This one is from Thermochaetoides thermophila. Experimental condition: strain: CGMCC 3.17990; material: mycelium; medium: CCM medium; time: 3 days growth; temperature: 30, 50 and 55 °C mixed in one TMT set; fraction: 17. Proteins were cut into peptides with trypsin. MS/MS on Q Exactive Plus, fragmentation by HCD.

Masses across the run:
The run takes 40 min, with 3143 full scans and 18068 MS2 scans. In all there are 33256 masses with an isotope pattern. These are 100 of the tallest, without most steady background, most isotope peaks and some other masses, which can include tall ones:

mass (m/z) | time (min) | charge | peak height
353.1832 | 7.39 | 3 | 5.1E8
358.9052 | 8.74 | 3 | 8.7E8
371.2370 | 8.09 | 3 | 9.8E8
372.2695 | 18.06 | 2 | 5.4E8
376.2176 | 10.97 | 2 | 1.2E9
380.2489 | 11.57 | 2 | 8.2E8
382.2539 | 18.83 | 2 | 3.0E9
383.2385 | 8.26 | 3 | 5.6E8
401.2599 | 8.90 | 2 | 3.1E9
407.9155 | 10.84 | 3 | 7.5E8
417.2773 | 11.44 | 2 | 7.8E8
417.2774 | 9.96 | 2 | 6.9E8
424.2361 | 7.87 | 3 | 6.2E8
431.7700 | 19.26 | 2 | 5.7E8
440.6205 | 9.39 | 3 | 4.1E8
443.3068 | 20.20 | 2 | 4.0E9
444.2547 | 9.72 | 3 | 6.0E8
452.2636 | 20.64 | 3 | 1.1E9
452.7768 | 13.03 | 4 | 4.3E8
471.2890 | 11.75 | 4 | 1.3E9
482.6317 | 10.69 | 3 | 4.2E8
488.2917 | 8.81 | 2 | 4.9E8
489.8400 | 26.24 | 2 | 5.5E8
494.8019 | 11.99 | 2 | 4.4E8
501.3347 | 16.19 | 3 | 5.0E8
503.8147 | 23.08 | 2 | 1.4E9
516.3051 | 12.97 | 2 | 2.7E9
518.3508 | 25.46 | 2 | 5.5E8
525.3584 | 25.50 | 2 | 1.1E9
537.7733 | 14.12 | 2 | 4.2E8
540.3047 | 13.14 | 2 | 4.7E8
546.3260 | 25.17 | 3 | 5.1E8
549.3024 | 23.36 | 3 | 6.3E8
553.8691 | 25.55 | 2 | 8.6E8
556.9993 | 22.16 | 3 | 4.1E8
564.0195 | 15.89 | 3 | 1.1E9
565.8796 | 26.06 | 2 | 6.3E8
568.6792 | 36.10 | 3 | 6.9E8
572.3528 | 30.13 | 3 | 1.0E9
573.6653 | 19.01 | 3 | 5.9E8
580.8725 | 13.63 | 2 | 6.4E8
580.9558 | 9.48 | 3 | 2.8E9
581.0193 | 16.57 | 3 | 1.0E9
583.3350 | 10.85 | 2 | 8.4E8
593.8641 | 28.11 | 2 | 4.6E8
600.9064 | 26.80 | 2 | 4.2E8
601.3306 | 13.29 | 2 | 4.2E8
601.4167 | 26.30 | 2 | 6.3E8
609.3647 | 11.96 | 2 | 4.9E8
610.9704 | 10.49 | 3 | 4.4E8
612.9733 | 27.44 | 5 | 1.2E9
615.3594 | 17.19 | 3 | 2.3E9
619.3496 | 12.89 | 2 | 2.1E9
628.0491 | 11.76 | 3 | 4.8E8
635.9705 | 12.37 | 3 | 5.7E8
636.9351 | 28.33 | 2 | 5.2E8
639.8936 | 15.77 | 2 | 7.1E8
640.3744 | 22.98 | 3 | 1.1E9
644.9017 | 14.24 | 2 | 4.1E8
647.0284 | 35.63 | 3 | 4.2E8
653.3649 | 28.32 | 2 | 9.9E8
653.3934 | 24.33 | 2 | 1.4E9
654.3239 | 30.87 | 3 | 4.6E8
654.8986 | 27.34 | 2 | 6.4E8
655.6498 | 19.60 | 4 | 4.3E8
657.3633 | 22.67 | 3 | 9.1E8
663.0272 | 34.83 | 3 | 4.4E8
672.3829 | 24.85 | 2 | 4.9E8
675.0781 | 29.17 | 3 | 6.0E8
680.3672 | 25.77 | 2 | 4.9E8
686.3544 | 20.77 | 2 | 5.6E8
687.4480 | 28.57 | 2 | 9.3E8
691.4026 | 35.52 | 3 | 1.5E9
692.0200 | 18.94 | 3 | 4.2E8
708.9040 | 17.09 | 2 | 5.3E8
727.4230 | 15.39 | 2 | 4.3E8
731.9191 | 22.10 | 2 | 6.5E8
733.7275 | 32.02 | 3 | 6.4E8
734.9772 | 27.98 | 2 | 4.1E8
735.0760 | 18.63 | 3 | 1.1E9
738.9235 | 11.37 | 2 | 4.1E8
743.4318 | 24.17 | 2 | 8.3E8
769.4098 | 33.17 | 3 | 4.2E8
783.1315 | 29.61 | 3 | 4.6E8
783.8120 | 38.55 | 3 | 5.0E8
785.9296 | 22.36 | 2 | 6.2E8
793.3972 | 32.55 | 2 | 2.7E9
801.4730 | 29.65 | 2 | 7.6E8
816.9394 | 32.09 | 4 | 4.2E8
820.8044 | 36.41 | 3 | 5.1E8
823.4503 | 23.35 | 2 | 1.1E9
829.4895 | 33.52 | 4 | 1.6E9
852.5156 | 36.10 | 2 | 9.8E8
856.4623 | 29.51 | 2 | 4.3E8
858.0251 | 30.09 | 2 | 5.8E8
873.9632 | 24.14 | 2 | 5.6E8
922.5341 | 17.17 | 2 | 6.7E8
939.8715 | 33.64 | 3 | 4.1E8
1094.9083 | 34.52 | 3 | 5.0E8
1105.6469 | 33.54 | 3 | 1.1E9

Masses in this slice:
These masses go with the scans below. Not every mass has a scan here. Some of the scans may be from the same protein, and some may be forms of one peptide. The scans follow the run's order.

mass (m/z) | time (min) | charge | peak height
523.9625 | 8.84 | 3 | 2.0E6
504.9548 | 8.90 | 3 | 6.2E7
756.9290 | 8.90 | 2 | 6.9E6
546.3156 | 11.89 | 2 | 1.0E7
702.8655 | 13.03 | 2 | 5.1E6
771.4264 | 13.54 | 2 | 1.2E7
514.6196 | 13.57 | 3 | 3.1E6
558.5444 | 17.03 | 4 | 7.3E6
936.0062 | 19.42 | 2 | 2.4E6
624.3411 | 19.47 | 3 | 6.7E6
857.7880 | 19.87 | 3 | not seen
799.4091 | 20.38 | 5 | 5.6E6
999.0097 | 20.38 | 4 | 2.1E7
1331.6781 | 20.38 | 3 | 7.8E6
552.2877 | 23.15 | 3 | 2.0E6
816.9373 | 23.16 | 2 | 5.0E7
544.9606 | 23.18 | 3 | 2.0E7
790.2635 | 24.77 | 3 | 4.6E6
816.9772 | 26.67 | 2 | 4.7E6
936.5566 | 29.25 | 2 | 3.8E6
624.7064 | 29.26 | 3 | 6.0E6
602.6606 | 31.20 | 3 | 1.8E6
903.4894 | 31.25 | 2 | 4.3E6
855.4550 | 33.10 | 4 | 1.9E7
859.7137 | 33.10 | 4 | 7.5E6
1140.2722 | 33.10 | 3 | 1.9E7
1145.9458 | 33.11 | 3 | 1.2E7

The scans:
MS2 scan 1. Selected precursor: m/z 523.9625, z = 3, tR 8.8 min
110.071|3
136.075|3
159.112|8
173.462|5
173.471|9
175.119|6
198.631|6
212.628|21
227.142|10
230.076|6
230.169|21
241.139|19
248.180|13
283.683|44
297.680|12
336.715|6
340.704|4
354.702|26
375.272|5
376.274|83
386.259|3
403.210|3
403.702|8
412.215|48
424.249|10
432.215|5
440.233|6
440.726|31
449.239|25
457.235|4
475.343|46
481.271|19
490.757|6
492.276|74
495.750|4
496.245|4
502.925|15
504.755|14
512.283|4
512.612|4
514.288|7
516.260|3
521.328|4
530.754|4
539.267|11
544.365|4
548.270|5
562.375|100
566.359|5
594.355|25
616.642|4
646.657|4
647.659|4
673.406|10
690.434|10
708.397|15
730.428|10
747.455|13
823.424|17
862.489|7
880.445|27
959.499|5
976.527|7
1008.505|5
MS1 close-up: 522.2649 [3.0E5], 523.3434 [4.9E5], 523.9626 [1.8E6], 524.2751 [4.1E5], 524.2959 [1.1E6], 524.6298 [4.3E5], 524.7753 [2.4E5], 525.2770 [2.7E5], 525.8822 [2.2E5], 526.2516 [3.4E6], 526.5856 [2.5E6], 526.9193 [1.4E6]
What it could be: {"(+229.16)-H(+57.02)GINDGQSVK(+229.16)": "90%"}
From: Dihydrolipoamide acetyltransferase component of pyruvate dehydrogenase complex (CTHT_0009610, G0S0D3, Chaetomium thermophilum)
Peak identities:
mz,ion
562.375,y3
376.274,y1
412.215,b5++
475.343,y2
440.726,b6++
880.445,b6
354.702,b4++
594.355,b3
212.628,b1++
230.169,tag ion
481.271,b2
241.139,b2++
823.424,b5
708.397,b4
504.755,b7++
747.455,y5
297.680,b3++
539.267,b8-H2O++
690.434,y4
424.249,b1
673.406,y4-NH3
730.428,y5-NH3
403.702,b5-NH3++
976.527,y7
336.715,y4-H2O++
230.076,int. ND
566.359,a3
1008.505,b7
548.270,b8++
432.215,b6-NH3++
959.499,y7-NH3
496.245,b7-NH3++
544.365,y3-H2O
495.750,b7-H2O++
110.071,imm(H)
403.210,b5-H2O++

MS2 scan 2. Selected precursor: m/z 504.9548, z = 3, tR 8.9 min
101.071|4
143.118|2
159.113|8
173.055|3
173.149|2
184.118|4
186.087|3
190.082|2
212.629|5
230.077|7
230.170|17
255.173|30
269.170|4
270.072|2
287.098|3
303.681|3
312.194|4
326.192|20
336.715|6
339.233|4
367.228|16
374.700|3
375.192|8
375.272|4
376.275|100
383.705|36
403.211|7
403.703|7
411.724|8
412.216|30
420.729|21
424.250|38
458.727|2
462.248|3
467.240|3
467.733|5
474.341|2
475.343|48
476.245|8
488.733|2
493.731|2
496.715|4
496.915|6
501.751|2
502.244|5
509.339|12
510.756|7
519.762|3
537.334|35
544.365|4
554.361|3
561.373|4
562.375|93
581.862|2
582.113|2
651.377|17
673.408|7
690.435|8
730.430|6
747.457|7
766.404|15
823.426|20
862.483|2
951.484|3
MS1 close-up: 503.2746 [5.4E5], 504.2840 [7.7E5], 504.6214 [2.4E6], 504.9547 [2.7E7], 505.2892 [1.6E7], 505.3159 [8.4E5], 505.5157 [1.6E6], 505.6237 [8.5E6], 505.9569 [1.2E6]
Compared with scan 1, this peptide measures about 57.02 Da lighter. Recurring here: that scan's y1, y2, y3, y4 and y5. Shifted by that mass, divided by the ion's charge: scan 1's b1 to 367.228, b1++ to 184.118, b2 to 424.250, b2++ to 212.629, b3 to 537.334.
What it could be: {"(+229.16)-HGINDGQSVK(+229.16)": "99%"}
From: Dihydrolipoamide acetyltransferase component of pyruvate dehydrogenase complex (CTHT_0009610, G0S0D3, Chaetomium thermophilum)
Peak identities:
mz,ion
376.275,y1
562.375,y3
475.343,y2
424.250,b2
383.705,b5++
537.334,b3
412.216,b6++
326.192,b4++
823.426,b6
230.170,tag ion
651.377,b4
367.228,b1
766.404,b5
509.339,a3
476.245,b7++
690.435,y4
375.192,b5-NH3++
673.408,y4-NH3
403.703,b6-NH3++
510.756,b8-H2O++
230.077,int. ND
403.211,b6-H2O++
747.457,y5
336.715,y4-H2O++
730.430,y5-NH3
212.629,b2++
467.733,b7-NH3++
101.071,imm(Q)
269.170,b3++
339.233,a1
544.365,y3-H2O
184.118,b1++
287.098,int. NDG
467.240,b7-H2O++
951.484,b7
374.700,b5-H2O++
186.087,int. GQ
173.055,int. DG
519.762,b8++
862.483,y6

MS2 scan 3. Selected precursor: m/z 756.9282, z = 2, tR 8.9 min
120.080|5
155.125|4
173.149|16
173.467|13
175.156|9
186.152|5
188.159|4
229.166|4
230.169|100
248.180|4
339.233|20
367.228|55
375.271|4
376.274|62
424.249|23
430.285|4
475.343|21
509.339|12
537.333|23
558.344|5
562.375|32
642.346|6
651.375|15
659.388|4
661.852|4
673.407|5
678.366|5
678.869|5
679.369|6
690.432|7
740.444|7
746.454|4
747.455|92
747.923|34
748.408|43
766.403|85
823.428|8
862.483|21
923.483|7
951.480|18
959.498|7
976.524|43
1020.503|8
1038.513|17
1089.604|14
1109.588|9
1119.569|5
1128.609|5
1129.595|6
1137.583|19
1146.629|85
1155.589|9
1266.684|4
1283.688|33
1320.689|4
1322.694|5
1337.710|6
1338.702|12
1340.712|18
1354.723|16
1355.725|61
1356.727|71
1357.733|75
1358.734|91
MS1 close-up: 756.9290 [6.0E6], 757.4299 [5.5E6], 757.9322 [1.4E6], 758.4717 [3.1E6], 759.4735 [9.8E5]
The same neutral mass as scan 2, in a different charge state and at about the same time. Recurring here: scan 2's b6, b7, y1, y2, y3, y4, y5 and y6.
What it could be: {"(+229.16)-HGINDGQSVK(+229.16)": "99%"}
From: Dihydrolipoamide acetyltransferase component of pyruvate dehydrogenase complex (CTHT_0009610, G0S0D3, Chaetomium thermophilum)
Peak identities:
mz,ion
230.169,tag ion
747.455,y5
766.403,b5
1146.629,y9
376.274,y1
367.228,b1
976.524,y7
748.408,p-NH3++
747.923,p-H2O++
562.375,y3
537.333,b3
424.249,b2
475.343,y2
862.483,y6
339.233,a1
1137.583,b9
951.480,b7
1038.513,b8
651.375,b4
1089.604,y8
509.339,a3
1109.588,a9
1020.503,b8-H2O
823.428,b6
923.483,a7
959.498,y7-NH3
690.432,y4
1129.595,y9-NH3
1119.569,b9-H2O
673.407,y4-NH3
1128.609,y9-H2O

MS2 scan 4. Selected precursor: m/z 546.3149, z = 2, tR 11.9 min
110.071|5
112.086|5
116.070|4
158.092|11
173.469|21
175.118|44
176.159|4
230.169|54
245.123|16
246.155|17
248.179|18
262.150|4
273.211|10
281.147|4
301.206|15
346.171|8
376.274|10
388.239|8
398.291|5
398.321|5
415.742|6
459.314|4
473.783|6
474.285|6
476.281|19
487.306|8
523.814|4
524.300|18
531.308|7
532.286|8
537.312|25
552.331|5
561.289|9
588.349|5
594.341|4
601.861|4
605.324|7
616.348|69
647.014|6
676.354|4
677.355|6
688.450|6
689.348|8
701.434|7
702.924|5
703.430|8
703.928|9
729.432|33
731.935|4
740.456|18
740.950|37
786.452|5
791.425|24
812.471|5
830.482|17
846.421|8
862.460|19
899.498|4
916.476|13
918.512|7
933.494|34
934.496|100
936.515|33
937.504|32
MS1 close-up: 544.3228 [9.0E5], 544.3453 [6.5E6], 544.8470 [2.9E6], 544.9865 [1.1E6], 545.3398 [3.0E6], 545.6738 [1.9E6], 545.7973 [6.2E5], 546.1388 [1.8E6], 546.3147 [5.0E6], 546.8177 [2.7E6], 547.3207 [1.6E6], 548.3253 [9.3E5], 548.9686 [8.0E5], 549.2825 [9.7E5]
What it could be: {"(+229.16)-ASVEITSR": "99%"}
From: Dihydrolipoamide acetyltransferase component of pyruvate dehydrogenase complex (CTHT_0009610, G0S0D3, Chaetomium thermophilum)
Peak identities:
mz,ion
616.348,b4
230.169,tag ion
175.118,y1
729.432,b5
537.312,p-H2O++
791.425,y7
476.281,y4
830.482,b6
245.123,y2-NH3
301.206,b1
158.092,y1-NH3
273.211,a1
388.239,b2
487.306,b3
346.171,y3-NH3
701.434,a5
605.324,y5
812.471,b6-H2O
112.086,imm(R-NH3)
588.349,a4
899.498,b7-H2O
459.314,a3
262.150,y2

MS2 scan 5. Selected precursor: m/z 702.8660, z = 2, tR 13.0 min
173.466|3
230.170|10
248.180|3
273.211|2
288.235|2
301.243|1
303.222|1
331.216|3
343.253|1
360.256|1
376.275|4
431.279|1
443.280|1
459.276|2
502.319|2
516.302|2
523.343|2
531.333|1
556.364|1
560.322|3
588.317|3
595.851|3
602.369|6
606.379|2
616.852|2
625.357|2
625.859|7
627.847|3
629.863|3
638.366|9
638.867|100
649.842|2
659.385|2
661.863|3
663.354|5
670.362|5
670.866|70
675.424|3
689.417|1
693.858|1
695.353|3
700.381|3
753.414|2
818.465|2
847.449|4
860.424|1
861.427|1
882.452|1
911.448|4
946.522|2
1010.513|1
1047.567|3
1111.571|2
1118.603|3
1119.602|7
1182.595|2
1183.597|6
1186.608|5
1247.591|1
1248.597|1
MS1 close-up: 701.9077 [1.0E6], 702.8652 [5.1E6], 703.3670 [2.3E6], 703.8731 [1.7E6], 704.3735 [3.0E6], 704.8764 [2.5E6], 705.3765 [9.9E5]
What it could be: {"(+229.16)-TQEM(+15.99)M(+15.99)FK(+229.16)": "90%"}
From: Dihydrolipoamide acetyltransferase component of pyruvate dehydrogenase complex (CTHT_0009610, G0S0D3, Chaetomium thermophilum)
Peak identities:
mz,ion
670.866,p-CH4SO++
230.170,tag ion
376.275,y1
588.317,b3
331.216,b1
560.322,a3
523.343,y2
459.276,b2
606.379,y3-CH4SO
753.414,y4-CH4SO
882.452,y5-CH4SO
431.279,a2
1010.513,y6-CH4SO
303.222,a1
693.858,p-H2O++

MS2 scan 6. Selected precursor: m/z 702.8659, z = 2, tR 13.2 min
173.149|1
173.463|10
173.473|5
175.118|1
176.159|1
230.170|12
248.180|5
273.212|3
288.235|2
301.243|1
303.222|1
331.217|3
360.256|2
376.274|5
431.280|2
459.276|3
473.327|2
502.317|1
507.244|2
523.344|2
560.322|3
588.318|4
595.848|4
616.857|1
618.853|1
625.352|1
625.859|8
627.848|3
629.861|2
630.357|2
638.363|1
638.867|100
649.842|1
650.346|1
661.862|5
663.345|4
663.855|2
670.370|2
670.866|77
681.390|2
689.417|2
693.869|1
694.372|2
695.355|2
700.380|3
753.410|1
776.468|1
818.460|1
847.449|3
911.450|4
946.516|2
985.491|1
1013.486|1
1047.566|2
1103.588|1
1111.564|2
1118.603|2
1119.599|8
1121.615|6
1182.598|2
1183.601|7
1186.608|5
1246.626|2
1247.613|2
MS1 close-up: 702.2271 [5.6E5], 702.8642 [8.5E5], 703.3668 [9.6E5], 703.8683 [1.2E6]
The same precursor as scan 5 and at about the same time. Shared peaks include that scan's b1, b2, b3, y1 and y2.
What it could be: {"(+229.16)-TQEM(+15.99)M(+15.99)FK(+229.16)": "90%"}
From: Dihydrolipoamide acetyltransferase component of pyruvate dehydrogenase complex (CTHT_0009610, G0S0D3, Chaetomium thermophilum)
Peak identities:
mz,ion
670.866,p-CH4SO++
230.170,tag ion
376.274,y1
588.318,b3
331.217,b1
459.276,b2
560.322,a3
523.344,y2
431.280,a2
753.410,y4-CH4SO
303.222,a1

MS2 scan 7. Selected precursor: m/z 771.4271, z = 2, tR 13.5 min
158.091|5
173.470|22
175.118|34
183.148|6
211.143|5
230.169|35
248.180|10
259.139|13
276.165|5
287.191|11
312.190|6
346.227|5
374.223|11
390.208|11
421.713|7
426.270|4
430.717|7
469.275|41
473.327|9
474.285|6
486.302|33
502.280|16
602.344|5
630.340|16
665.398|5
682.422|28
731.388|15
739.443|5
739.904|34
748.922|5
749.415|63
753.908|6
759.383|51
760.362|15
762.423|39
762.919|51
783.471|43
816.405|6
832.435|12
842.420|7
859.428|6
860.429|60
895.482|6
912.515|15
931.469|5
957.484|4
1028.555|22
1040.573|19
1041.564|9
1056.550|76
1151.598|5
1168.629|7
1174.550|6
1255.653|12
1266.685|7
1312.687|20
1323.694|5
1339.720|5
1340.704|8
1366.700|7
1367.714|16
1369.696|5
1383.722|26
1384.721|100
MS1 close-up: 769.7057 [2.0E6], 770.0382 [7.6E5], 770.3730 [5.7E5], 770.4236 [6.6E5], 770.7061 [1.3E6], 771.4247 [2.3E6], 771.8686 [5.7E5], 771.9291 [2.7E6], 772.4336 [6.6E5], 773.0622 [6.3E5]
What it could be: {"(+229.16)-GSQQETPVPLTR": "99%"}
From: Dihydrolipoamide acetyltransferase component of pyruvate dehydrogenase complex (CTHT_0009610, G0S0D3, Chaetomium thermophilum)
Peak identities:
mz,ion
1056.550,b8
860.429,b6
759.383,b5
762.919,p-NH3++
783.471,y7
469.275,y4-NH3
762.423,p-H2O++
230.169,tag ion
175.118,y1
486.302,y4
682.422,y6
1028.555,a8
1040.573,y9
630.340,b4
502.280,b3
912.515,y8
731.388,a5
259.139,y2-NH3
832.435,a6
1255.653,y11
287.191,b1
374.223,b2
1168.629,y10
842.420,b6-H2O
1266.685,b10
183.148,int. PL-CO
312.190,int. PLT
895.482,y8-NH3
474.285,a3
665.398,y6-NH3
276.165,y2
602.344,a4
211.143,int. PL
346.227,a2
1151.598,y10-NH3
158.091,y1-NH3
957.484,b7

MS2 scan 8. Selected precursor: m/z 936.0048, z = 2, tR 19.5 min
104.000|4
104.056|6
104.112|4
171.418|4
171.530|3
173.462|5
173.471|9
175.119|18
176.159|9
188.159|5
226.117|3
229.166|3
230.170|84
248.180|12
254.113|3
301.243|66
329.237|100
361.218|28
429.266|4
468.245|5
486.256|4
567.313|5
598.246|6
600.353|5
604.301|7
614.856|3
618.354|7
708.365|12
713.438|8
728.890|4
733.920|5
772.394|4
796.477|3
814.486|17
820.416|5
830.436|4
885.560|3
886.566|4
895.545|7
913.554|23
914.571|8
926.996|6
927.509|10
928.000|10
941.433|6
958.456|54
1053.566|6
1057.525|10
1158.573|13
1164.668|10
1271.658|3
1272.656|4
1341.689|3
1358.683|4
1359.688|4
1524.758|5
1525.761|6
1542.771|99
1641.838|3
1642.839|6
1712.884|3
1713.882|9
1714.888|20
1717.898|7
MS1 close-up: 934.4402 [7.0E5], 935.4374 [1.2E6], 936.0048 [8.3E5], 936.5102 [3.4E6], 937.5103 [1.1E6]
What it could be: {"(+229.16)-VPSSLTVPQEQDSVR": "99%"}
From: Uncharacterized protein (CTHT_0060900, G0SF59, Chaetomium thermophilum)
Peak identities:
mz,ion
329.237,b1
1542.771,y14
230.170,tag ion
301.243,a1
958.456,y8
361.218,y3
913.554,b7
175.119,y1
814.486,b6
1158.573,y10
1057.525,y9
713.438,b5
895.545,b7-H2O
604.301,y5
1525.761,y14-H2O iso1
941.433,y8-NH3
598.246,int. PQEQD
926.996,p-H2O++
600.353,b4
1524.758,y14-H2O
1359.688,y12 iso1
1358.683,y12
1272.656,y11 iso1
486.256,int. PSSLT
226.117,int. PQ
796.477,b6-H2O
885.560,a7
1271.658,y11

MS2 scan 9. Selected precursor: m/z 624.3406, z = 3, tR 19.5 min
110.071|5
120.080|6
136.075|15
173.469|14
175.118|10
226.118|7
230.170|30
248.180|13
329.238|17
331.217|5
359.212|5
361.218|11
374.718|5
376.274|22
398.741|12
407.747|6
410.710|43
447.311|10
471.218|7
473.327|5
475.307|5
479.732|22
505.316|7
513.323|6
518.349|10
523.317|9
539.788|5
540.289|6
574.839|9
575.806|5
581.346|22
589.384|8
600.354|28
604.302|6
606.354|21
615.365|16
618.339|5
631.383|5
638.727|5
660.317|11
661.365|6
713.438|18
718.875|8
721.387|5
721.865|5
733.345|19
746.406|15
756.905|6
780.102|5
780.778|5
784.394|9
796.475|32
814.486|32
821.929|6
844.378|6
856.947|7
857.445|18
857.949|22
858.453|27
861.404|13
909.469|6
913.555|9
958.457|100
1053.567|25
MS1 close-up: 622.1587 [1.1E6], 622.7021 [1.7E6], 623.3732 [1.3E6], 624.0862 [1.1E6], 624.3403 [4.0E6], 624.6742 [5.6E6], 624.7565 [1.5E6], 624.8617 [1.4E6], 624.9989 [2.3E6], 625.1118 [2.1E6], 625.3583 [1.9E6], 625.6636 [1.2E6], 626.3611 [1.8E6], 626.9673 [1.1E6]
Same neutral mass as scan 8, in a different charge state and at about the same time. Shared peaks include that scan's b4, b5, b6, b7, y1, y3, y5 and y8.
What it could be: {"(+229.16)-VPSSLTVPQEQDSVR": "99%"}
From: Uncharacterized protein (CTHT_0060900, G0SF59, Chaetomium thermophilum)
Peak identities:
mz,ion
958.457,y8
796.475,b6-H2O
814.486,b6
230.170,tag ion
600.354,b4
479.732,y8++
733.345,y6
713.438,b5
329.238,b1
861.404,y7
361.218,y3
175.118,y1
913.555,b7
471.218,y8-NH3++
604.302,y5
513.323,b3
844.378,y7-NH3
618.339,p-H2O+++

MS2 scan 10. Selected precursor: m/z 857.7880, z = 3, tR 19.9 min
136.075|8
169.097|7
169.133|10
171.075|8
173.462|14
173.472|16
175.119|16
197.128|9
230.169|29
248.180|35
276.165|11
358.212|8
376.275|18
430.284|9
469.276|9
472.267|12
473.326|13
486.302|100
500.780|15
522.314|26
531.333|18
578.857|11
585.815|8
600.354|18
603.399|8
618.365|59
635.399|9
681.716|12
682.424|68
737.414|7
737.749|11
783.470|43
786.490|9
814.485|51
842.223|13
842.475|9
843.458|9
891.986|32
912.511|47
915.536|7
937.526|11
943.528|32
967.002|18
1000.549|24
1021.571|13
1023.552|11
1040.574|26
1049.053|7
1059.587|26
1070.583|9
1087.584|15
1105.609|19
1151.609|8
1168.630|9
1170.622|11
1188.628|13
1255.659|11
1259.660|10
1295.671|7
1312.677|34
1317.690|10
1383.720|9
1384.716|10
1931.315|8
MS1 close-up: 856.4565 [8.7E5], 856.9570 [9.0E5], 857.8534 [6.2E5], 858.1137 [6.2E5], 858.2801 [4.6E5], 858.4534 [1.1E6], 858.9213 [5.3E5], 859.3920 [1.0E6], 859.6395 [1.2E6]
Against scan 7, this peptide measures about 1029.50 Da heavier. The peaks in common include scan 7's y2, y4, y6, y7, y8, y9, y10 and y11.
What it could be: {"(+229.16)-SITSPVEGSTAGSQQETPVPLTR": "99%"}
From: Dihydrolipoamide acetyltransferase component of pyruvate dehydrogenase complex (CTHT_0009610, G0S0D3, Chaetomium thermophilum)
Peak identities:
mz,ion
486.302,y4
682.424,y6
618.365,b4
814.485,b6
912.511,y8
783.470,y7
1312.677,y12
943.528,b7
230.169,tag ion
1040.574,y9
1059.587,a9
1000.549,b8
531.333,b3
600.354,b4-H2O
175.119,y1
1087.584,b9
1188.628,b10
1170.622,b10-H2O
1255.659,y11
276.165,y2
1023.552,y9-NH3
1259.660,b11
169.133,int. PV-CO
1384.716,y13 iso1
1383.720,y13
469.276,y4-NH3
430.284,b2
197.128,int. PV
786.490,a6
1168.630,y10
1151.609,y10-NH3
915.536,a7

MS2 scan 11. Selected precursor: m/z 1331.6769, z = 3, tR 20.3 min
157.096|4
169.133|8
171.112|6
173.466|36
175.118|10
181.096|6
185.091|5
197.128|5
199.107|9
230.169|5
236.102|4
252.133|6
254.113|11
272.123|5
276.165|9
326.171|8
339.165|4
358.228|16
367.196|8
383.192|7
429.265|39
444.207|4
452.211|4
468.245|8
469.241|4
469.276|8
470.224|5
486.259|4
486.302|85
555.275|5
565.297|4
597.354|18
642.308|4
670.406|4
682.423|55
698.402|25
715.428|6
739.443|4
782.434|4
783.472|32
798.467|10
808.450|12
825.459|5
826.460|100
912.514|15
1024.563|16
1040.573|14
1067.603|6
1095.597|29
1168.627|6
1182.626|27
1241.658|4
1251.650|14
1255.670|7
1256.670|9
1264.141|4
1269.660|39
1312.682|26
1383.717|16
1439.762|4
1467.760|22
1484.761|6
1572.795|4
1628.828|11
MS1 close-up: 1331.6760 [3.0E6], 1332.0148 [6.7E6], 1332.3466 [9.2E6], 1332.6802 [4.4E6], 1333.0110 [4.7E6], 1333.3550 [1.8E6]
Against scan 10, the neutral mass is about 1421.67 Da heavier. The peaks in common include that scan's y6, y7, y8, y9, y10, y11, y12 and y13.
What it could be: {"(+229.16)-QAPATQPTASSPTPSSITSPVEGSTAGSQQETPVPLTR": "99%"}
From: Dihydrolipoamide acetyltransferase component of pyruvate dehydrogenase complex (CTHT_0009610, G0S0D3, Chaetomium thermophilum)
Peak identities:
mz,ion
826.460,b6
486.302,y4
682.423,y6
1269.660,b11
429.265,b2
783.472,y7
1095.597,b9
1182.626,b10
1312.682,y12
698.402,b5
1467.760,b13
597.354,b4
1024.563,b8
358.228,b1
1383.717,y13
912.514,y8
1251.650,b11-H2O
1040.573,y9
808.450,b6-H2O
254.113,int. SSP-H2O
1628.828,y16
175.118,y1
798.467,a6
276.165,y2
199.107,int. PT
1256.670,y11 iso1
469.276,y4-NH3
169.133,int. PV-CO
326.171,int. PVE
1255.670,y11
383.192,int. SPTP
171.112,int. PT-CO
1484.761,y14
181.096,int. PT-H2O
1168.627,y10
1067.603,a9
197.128,int. PV
272.123,int. SSP
230.169,tag ion
185.091,int. SP
470.224,int. PTPSS
157.096,int. SP-CO
1241.658,a11
1439.762,a13
444.207,int. PTASS
670.406,a5

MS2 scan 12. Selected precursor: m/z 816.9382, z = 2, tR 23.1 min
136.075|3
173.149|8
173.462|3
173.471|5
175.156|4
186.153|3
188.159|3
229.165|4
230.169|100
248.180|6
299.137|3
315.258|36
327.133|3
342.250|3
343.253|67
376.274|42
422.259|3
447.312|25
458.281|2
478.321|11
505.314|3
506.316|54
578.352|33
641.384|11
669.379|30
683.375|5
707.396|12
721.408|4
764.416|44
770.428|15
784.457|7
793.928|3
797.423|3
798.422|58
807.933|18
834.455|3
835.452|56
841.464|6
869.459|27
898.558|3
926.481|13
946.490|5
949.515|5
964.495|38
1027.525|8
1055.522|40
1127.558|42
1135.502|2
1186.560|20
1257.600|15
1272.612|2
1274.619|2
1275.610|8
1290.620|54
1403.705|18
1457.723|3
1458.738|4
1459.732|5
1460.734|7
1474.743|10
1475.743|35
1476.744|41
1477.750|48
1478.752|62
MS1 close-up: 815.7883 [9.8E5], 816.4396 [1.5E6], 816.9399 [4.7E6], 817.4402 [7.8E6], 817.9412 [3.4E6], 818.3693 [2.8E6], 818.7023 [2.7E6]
What it could be: {"(+229.16)-LYYEAGEMAK(+229.16)": "99%"}
From: Dihydrolipoamide acetyltransferase component of pyruvate dehydrogenase complex (CTHT_0009610, G0S0D3, Chaetomium thermophilum)
Peak identities:
mz,ion
230.169,tag ion
343.253,b1
798.422,b4
835.452,y6
506.316,b2
1290.620,y9
764.416,y5
376.274,y1
1127.558,y8
1055.522,b7
964.495,y7
315.258,a1
578.352,y3
669.379,b3
869.459,b5
447.312,y2
1186.560,b8
807.933,p-H2O++
1257.600,b9
770.428,a4
926.481,b6
707.396,y4
641.384,a3
478.321,a2
1027.525,a7
841.464,a5
946.490,y7-H2O
136.075,imm(Y)
299.137,int. YY-CO
327.133,int. YY
1272.612,y9-H2O

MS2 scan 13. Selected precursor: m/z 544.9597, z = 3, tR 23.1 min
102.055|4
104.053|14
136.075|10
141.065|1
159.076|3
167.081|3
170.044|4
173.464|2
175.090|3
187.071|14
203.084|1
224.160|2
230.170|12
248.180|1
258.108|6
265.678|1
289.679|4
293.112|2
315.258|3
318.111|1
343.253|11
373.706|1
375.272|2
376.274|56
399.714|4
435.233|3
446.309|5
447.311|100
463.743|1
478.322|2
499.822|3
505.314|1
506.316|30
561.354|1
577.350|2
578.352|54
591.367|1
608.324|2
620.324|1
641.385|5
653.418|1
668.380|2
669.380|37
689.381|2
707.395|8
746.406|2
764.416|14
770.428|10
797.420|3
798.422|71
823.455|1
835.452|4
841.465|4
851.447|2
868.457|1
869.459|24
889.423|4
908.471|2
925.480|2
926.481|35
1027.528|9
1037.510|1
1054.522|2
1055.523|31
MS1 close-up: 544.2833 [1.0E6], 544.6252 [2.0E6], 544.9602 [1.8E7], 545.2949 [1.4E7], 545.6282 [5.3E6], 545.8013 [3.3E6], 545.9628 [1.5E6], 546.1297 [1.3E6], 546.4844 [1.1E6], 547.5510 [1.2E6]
Same neutral mass as scan 12, at another charge and at about the same time. The peaks in common include that scan's b6, b7, y1, y2, y3, y4, y5 and y6.
What it could be: {"(+229.16)-LYYEAGEMAK(+229.16)": "99%"}
From: Dihydrolipoamide acetyltransferase component of pyruvate dehydrogenase complex (CTHT_0009610, G0S0D3, Chaetomium thermophilum)
Peak identities:
mz,ion
447.311,y2
798.422,b4
376.274,y1
578.352,y3
669.380,b3
926.481,b6
1055.523,b7
506.316,b2
869.459,b5
104.053,imm(M)
187.071,int. GE
764.416,y5
230.170,tag ion
343.253,b1
136.075,imm(Y)
770.428,a4
1027.528,a7
707.395,y4
258.108,int. EAG
641.385,a3
835.452,y6
102.055,imm(E)
841.465,a5
289.679,y3++
315.258,a1
159.076,int. GE-CO
175.090,int. MA-CO
478.322,a2
689.381,y4-H2O
293.112,int. YE
908.471,b6-H2O
851.447,b5-H2O
746.406,y5-H2O
224.160,y2++
203.084,int. MA
1037.510,b7-H2O
318.111,int. GEM
373.706,y5-H2O++

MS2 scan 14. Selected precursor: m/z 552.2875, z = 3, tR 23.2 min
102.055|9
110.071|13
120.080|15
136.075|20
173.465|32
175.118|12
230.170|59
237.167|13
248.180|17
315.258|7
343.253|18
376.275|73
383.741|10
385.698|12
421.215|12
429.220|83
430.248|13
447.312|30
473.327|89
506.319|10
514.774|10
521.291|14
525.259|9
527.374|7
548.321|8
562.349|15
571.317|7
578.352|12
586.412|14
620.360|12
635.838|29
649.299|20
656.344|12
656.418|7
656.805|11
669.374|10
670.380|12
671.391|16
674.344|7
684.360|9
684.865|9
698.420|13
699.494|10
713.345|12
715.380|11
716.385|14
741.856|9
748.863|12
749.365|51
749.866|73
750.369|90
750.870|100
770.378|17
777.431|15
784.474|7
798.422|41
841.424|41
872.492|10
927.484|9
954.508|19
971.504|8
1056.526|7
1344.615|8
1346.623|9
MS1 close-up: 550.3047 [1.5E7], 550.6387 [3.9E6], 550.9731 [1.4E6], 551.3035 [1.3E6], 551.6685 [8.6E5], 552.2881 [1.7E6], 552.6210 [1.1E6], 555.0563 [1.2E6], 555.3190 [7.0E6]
Relative to scan 12, the neutral mass is about 21.98 Da heavier. Shared peaks include that scan's b1, b2, b3, b4, y1, y2 and y3.
What it could be: {"(+229.16)-LYYEAGEMAK(+229.16) with a sodium ion in place of a proton (+21.982 Da) (unlocalised)": "90%"}
From: Dihydrolipoamide acetyltransferase component of pyruvate dehydrogenase complex (CTHT_0009610, G0S0D3, Chaetomium thermophilum)
Peak identities:
mz,ion
429.220,y6++
376.275,y1
230.170,tag ion
798.422,b4
447.312,y2
136.075,imm(Y)
343.253,b1
578.352,y3
656.805,y9++
506.319,b2
669.374,b3
102.055,imm(E)
315.258,a1

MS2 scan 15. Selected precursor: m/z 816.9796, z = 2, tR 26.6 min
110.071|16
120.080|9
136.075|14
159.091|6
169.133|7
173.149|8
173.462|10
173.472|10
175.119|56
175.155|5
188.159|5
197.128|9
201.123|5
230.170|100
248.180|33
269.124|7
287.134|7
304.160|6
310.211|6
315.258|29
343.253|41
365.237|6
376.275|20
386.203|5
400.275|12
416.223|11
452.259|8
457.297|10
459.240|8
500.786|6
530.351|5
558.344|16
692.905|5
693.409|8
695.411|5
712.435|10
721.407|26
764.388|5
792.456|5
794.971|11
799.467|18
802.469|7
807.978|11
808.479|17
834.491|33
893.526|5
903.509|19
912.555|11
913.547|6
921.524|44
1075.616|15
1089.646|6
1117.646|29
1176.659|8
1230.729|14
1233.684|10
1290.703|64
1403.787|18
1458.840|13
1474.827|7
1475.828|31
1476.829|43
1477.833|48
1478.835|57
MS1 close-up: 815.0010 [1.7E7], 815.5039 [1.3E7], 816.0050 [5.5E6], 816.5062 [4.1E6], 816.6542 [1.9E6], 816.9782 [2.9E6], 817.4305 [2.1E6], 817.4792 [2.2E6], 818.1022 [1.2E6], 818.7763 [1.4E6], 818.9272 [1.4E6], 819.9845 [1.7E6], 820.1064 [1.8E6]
What it could be: {"(+229.16)-IGGTYLSPVIVER": "99%"}
From: Dihydrolipoamide acetyltransferase component of pyruvate dehydrogenase complex (CTHT_0009610, G0S0D3, Chaetomium thermophilum)
Peak identities:
mz,ion
230.170,tag ion
1290.703,y12
175.119,y1
921.524,b7
343.253,b1
834.491,b6
315.258,a1
1117.646,b9
721.407,b5
903.509,b7-H2O
799.467,y7
808.479,p-H2O++ iso1
558.344,b4
1075.616,y9
1230.729,b10
136.075,imm(Y)
1458.840,b12
400.275,b2
912.555,y8
807.978,p-H2O++
712.435,y6
457.297,b3
1233.684,y11
197.128,int. PV
1176.659,y10
693.409,a5
169.133,int. PV-CO
287.134,y2-NH3
310.211,int. PVI
1089.646,a9
304.160,y2
386.203,y3-NH3
530.351,a4
695.411,y6-NH3
893.526,a7
201.123,int. LS

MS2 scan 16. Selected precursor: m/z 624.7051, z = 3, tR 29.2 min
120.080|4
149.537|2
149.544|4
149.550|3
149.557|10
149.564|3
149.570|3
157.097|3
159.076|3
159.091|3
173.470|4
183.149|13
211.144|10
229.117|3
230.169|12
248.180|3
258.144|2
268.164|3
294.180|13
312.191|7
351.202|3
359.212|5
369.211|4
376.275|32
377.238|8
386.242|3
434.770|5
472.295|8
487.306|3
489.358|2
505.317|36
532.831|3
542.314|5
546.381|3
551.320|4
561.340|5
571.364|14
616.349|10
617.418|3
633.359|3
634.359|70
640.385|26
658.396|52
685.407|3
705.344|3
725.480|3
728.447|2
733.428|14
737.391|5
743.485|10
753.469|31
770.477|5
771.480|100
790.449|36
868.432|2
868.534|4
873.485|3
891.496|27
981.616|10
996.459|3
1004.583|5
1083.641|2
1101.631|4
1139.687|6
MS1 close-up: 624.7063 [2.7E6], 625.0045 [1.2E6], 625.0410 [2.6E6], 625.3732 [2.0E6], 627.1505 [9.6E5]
What it could be: {"(+229.16)-ELVSLPLTGVEEK(+229.16)": "99%"}
From: Protein ELYS (ELYS, G0S2G1, Chaetomium thermophilum)
Peak identities:
mz,ion
771.480,b5
634.359,y3
658.396,b4
790.449,y5
505.317,y2
376.275,y1
753.469,b5-H2O
891.496,y6
640.385,b4-H2O
733.428,y4
571.364,b3
294.180,int. PLT-H2O
183.149,int. LP-CO
230.169,tag ion
211.144,int. LP
743.485,a5
981.616,b7
616.349,y3-H2O
472.295,b2
312.191,int. PLT
1139.687,b9
1004.583,y7
359.212,b1
542.314,y8-H2O++
1101.631,y8
369.211,int. PLTG
551.320,y8++
868.534,b6
487.306,y2-H2O
873.485,y6-H2O
159.076,int. TG
157.097,int. GV
229.117,int. VE
258.144,int. TGV

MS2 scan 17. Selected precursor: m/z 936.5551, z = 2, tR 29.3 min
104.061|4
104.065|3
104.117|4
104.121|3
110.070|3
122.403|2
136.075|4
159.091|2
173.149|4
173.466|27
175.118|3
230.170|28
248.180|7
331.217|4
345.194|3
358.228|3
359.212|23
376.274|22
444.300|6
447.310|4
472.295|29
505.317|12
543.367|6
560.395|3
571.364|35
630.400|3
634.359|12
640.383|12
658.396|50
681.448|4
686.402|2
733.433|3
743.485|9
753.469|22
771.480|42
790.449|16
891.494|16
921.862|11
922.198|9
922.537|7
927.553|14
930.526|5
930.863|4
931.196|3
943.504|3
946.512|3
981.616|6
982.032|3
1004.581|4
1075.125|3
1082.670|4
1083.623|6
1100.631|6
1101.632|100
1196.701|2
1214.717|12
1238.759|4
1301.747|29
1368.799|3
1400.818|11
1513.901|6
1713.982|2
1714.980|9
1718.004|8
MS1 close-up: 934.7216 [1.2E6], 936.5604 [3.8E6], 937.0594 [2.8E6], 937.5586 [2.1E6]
Same neutral mass as scan 16, in a different charge state and at about the same time. The peaks in common include scan 16's y1, y2, y3, y4, y5, y6, y7 and y8.
What it could be: {"(+229.16)-ELVSLPLTGVEEK(+229.16)": "99%"}
From: Protein ELYS (ELYS, G0S2G1, Chaetomium thermophilum)
Peak identities:
mz,ion
1101.632,y8
658.396,b4
771.480,b5
571.364,b3
472.295,b2
1301.747,y10
230.170,tag ion
359.212,b1
376.274,y1
753.469,b5-H2O
790.449,y5
891.494,y6
927.553,p-H2O++
640.383,b4-H2O
505.317,y2
634.359,y3
1214.717,y9
1400.818,y11
743.485,a5
444.300,a2
1083.623,y8-H2O
543.367,a3
1513.901,y12
981.616,b7
1004.581,y7
1082.670,b8
331.217,a1
1238.759,b10
733.433,y4
630.400,a4
1196.701,y9-H2O

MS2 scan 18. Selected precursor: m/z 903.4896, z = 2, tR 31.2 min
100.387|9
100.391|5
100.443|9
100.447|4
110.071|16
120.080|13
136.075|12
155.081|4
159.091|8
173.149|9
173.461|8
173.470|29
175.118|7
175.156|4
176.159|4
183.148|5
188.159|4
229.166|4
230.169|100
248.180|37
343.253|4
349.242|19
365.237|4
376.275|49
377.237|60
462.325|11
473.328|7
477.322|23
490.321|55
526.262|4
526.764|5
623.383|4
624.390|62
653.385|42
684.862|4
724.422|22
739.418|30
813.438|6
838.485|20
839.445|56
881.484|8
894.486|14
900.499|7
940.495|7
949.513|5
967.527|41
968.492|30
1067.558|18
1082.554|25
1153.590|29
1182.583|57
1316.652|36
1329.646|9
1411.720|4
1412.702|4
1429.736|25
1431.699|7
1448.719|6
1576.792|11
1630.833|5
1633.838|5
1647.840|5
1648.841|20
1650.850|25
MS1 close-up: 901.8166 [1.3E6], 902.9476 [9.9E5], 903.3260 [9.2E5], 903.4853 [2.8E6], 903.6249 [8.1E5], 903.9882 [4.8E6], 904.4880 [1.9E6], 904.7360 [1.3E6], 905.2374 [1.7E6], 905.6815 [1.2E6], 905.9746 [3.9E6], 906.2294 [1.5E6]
What it could be: {"(+229.16)-FLYADEVDFTK(+229.16)": "99%"}
From: Dihydrolipoamide acetyltransferase component of pyruvate dehydrogenase complex (CTHT_0009610, G0S0D3, Chaetomium thermophilum)
Peak identities:
mz,ion
230.169,tag ion
624.390,y3
377.237,b1
1182.583,b8
839.445,b5
490.321,b2
376.275,y1
653.385,b3
967.527,y6
1316.652,y9
968.492,b6
739.418,y4
1153.590,y8
1429.736,y10
1082.554,y7
477.322,y2
724.422,b4
838.485,y5
349.242,a1
1067.558,b7
894.486,p-H2O++
120.080,imm(F)
136.075,imm(Y)
462.325,a2
1329.646,b9
940.495,a6
949.513,y6-H2O
1411.720,y10-H2O

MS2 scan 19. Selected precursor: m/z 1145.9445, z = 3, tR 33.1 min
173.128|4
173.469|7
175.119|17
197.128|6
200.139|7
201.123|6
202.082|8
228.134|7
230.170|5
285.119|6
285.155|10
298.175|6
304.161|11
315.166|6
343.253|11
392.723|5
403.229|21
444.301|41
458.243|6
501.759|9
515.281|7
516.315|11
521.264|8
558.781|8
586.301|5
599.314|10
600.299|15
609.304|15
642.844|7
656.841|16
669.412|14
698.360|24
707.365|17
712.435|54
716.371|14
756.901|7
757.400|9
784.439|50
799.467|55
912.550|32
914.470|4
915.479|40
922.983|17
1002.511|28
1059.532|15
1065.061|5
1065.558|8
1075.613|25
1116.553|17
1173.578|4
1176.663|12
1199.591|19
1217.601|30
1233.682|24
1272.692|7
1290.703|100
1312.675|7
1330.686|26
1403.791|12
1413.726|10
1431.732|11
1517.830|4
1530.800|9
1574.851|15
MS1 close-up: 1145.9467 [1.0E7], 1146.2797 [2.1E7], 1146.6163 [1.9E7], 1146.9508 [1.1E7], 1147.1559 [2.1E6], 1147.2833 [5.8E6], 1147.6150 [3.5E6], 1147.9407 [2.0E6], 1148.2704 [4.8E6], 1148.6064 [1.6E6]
What it could be: {"(+229.16)-LTPQDMSGGTITVSNIGNIGGTYLSP(+15.99)VIVER selected as M+1": "85%"}
From: Dihydrolipoamide acetyltransferase component of pyruvate dehydrogenase complex (CTHT_0009610, G0S0D3, Chaetomium thermophilum)
Peak identities:
mz,ion
784.439,b5
444.301,b2
915.479,b6
1217.601,b10
1002.511,b7
1330.686,b11
403.229,y3
1199.591,b10-H2O
175.119,y1
1116.553,b9
1059.532,b8
669.412,b4
343.253,b1
304.161,y2
1431.732,b12
516.315,y4
285.155,int. NIG
1413.726,b12-H2O
1530.800,b13
202.082,int. SGG
1312.675,b11-H2O
228.134,int. IGG
315.166,int. SNI
230.170,tag ion

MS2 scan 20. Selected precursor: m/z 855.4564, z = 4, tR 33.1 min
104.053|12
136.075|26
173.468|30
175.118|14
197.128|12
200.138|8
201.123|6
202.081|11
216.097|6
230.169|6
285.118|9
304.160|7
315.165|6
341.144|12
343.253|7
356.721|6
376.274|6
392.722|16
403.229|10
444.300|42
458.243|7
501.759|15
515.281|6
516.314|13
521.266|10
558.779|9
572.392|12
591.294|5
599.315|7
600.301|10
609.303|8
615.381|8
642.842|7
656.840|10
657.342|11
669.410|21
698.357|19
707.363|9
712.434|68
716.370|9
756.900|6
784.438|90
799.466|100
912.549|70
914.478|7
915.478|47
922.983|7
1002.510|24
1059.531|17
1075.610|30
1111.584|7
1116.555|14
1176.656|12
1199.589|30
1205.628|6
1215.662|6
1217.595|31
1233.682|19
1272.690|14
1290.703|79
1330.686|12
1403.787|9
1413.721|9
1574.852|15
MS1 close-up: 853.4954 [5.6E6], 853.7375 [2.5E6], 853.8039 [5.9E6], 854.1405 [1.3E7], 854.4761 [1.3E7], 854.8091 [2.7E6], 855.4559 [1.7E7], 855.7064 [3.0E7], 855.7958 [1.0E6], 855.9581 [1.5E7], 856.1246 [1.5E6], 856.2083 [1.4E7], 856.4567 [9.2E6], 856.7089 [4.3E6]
Against scan 15, the neutral mass is about 1785.85 Da heavier. Recurring here: scan 15's y2, y6, y7, y8, y9, y10, y11 and y12.
What it could be: {"(+229.16)-LTPQDMSGGTITVSNIGNIGGTYLSPVIVER": "99%"}
From: Dihydrolipoamide acetyltransferase component of pyruvate dehydrogenase complex (CTHT_0009610, G0S0D3, Chaetomium thermophilum)
Peak identities:
mz,ion
799.466,y7
784.438,b5
1290.703,y12
912.549,y8
712.434,y6
915.478,b6
444.300,b2
1217.595,b10
1075.610,y9
1199.589,b10-H2O
136.075,imm(Y)
1002.510,b7
669.410,b4
1233.682,y11
1059.531,b8
1574.852,y15
175.118,y1
1272.690,y12-H2O
1116.555,b9
516.314,y4
197.128,int. PV
1330.686,b11
341.144,int. PQD
104.053,imm(M)
1176.656,y10
202.081,int. SN
403.229,y3
1413.721,b12-H2O
1403.787,y13
615.381,y5
304.160,y2
343.253,b1
315.165,int. SNI
1215.662,y11-H2O
201.123,int. TV
216.097,int. GGT
356.721,y6++
230.169,tag ion

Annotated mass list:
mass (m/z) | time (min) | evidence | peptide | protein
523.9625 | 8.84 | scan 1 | (+229.16)-H(+57.02)GINDGQSVK(+229.16) | Dihydrolipoamide acetyltransferase component of pyruvate dehydrogenase complex (G0S0D3)
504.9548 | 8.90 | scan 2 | (+229.16)-HGINDGQSVK(+229.16) | Dihydrolipoamide acetyltransferase component of pyruvate dehydrogenase complex (G0S0D3)
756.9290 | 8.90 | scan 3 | (+229.16)-HGINDGQSVK(+229.16) | Dihydrolipoamide acetyltransferase component of pyruvate dehydrogenase complex (G0S0D3)
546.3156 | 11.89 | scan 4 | (+229.16)-ASVEITSR | Dihydrolipoamide acetyltransferase component of pyruvate dehydrogenase complex (G0S0D3)
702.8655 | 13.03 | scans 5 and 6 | (+229.16)-TQEM(+15.99)M(+15.99)FK(+229.16) | Dihydrolipoamide acetyltransferase component of pyruvate dehydrogenase complex (G0S0D3)
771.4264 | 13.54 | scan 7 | (+229.16)-GSQQETPVPLTR | Dihydrolipoamide acetyltransferase component of pyruvate dehydrogenase complex (G0S0D3)
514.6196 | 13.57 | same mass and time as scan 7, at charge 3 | (+229.16)-GSQQETPVPLTR | Dihydrolipoamide acetyltransferase component of pyruvate dehydrogenase complex (G0S0D3)
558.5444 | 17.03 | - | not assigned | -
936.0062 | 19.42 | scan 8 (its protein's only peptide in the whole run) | (+229.16)-VPSSLTVPQEQDSVR | Uncharacterized protein (G0SF59) (rests on one peptide)
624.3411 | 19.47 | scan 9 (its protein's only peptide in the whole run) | (+229.16)-VPSSLTVPQEQDSVR | Uncharacterized protein (G0SF59) (rests on one peptide)
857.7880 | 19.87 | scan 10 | (+229.16)-SITSPVEGSTAGSQQETPVPLTR | Dihydrolipoamide acetyltransferase component of pyruvate dehydrogenase complex (G0S0D3)
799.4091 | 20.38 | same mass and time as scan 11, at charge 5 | (+229.16)-QAPATQPTASSPTPSSITSPVEGSTAGSQQETPVPLTR | Dihydrolipoamide acetyltransferase component of pyruvate dehydrogenase complex (G0S0D3)
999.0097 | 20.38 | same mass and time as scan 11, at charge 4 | (+229.16)-QAPATQPTASSPTPSSITSPVEGSTAGSQQETPVPLTR | Dihydrolipoamide acetyltransferase component of pyruvate dehydrogenase complex (G0S0D3)
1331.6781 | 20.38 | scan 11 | (+229.16)-QAPATQPTASSPTPSSITSPVEGSTAGSQQETPVPLTR | Dihydrolipoamide acetyltransferase component of pyruvate dehydrogenase complex (G0S0D3)
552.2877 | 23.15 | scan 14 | (+229.16)-LYYEAGEMAK(+229.16) and a sodium ion in place of a proton (+21.982 Da), position not fixed by the fragments | Dihydrolipoamide acetyltransferase component of pyruvate dehydrogenase complex (G0S0D3)
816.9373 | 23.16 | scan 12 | (+229.16)-LYYEAGEMAK(+229.16) | Dihydrolipoamide acetyltransferase component of pyruvate dehydrogenase complex (G0S0D3)
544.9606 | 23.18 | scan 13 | (+229.16)-LYYEAGEMAK(+229.16) | Dihydrolipoamide acetyltransferase component of pyruvate dehydrogenase complex (G0S0D3)
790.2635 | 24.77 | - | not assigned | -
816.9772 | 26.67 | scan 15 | (+229.16)-IGGTYLSPVIVER | Dihydrolipoamide acetyltransferase component of pyruvate dehydrogenase complex (G0S0D3)
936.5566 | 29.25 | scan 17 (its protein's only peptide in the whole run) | (+229.16)-ELVSLPLTGVEEK(+229.16) | ELYS (rests on one peptide)
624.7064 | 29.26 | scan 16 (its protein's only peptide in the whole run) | (+229.16)-ELVSLPLTGVEEK(+229.16) | ELYS (rests on one peptide)
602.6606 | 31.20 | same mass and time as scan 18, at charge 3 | (+229.16)-FLYADEVDFTK(+229.16) | Dihydrolipoamide acetyltransferase component of pyruvate dehydrogenase complex (G0S0D3)
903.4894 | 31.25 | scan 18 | (+229.16)-FLYADEVDFTK(+229.16) | Dihydrolipoamide acetyltransferase component of pyruvate dehydrogenase complex (G0S0D3)
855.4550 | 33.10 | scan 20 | (+229.16)-LTPQDMSGGTITVSNIGNIGGTYLSPVIVER | Dihydrolipoamide acetyltransferase component of pyruvate dehydrogenase complex (G0S0D3)
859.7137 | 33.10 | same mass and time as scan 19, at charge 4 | (+229.16)-LTPQDMSGGTITVSNIGNIGGTYLSP(+15.99)VIVER selected as M+1 | Dihydrolipoamide acetyltransferase component of pyruvate dehydrogenase complex (G0S0D3)
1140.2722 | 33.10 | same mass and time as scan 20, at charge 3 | (+229.16)-LTPQDMSGGTITVSNIGNIGGTYLSPVIVER | Dihydrolipoamide acetyltransferase component of pyruvate dehydrogenase complex (G0S0D3)
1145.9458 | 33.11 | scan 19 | (+229.16)-LTPQDMSGGTITVSNIGNIGGTYLSP(+15.99)VIVER selected as M+1 | Dihydrolipoamide acetyltransferase component of pyruvate dehydrogenase complex (G0S0D3)

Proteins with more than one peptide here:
- Scans 1, 2, 3, 4, 5, 6, 7, 10, 11, 12, 13, 14, 15, 18, 19 and 20: 10 peptides of Dihydrolipoamide acetyltransferase component of pyruvate dehydrogenase complex (CTHT_0009610, G0S0D3, Chaetomium thermophilum). These scans cover residues 95-102, 110-119, 236-280, 291-301, 316-325 and 412-442 of its 512 residues.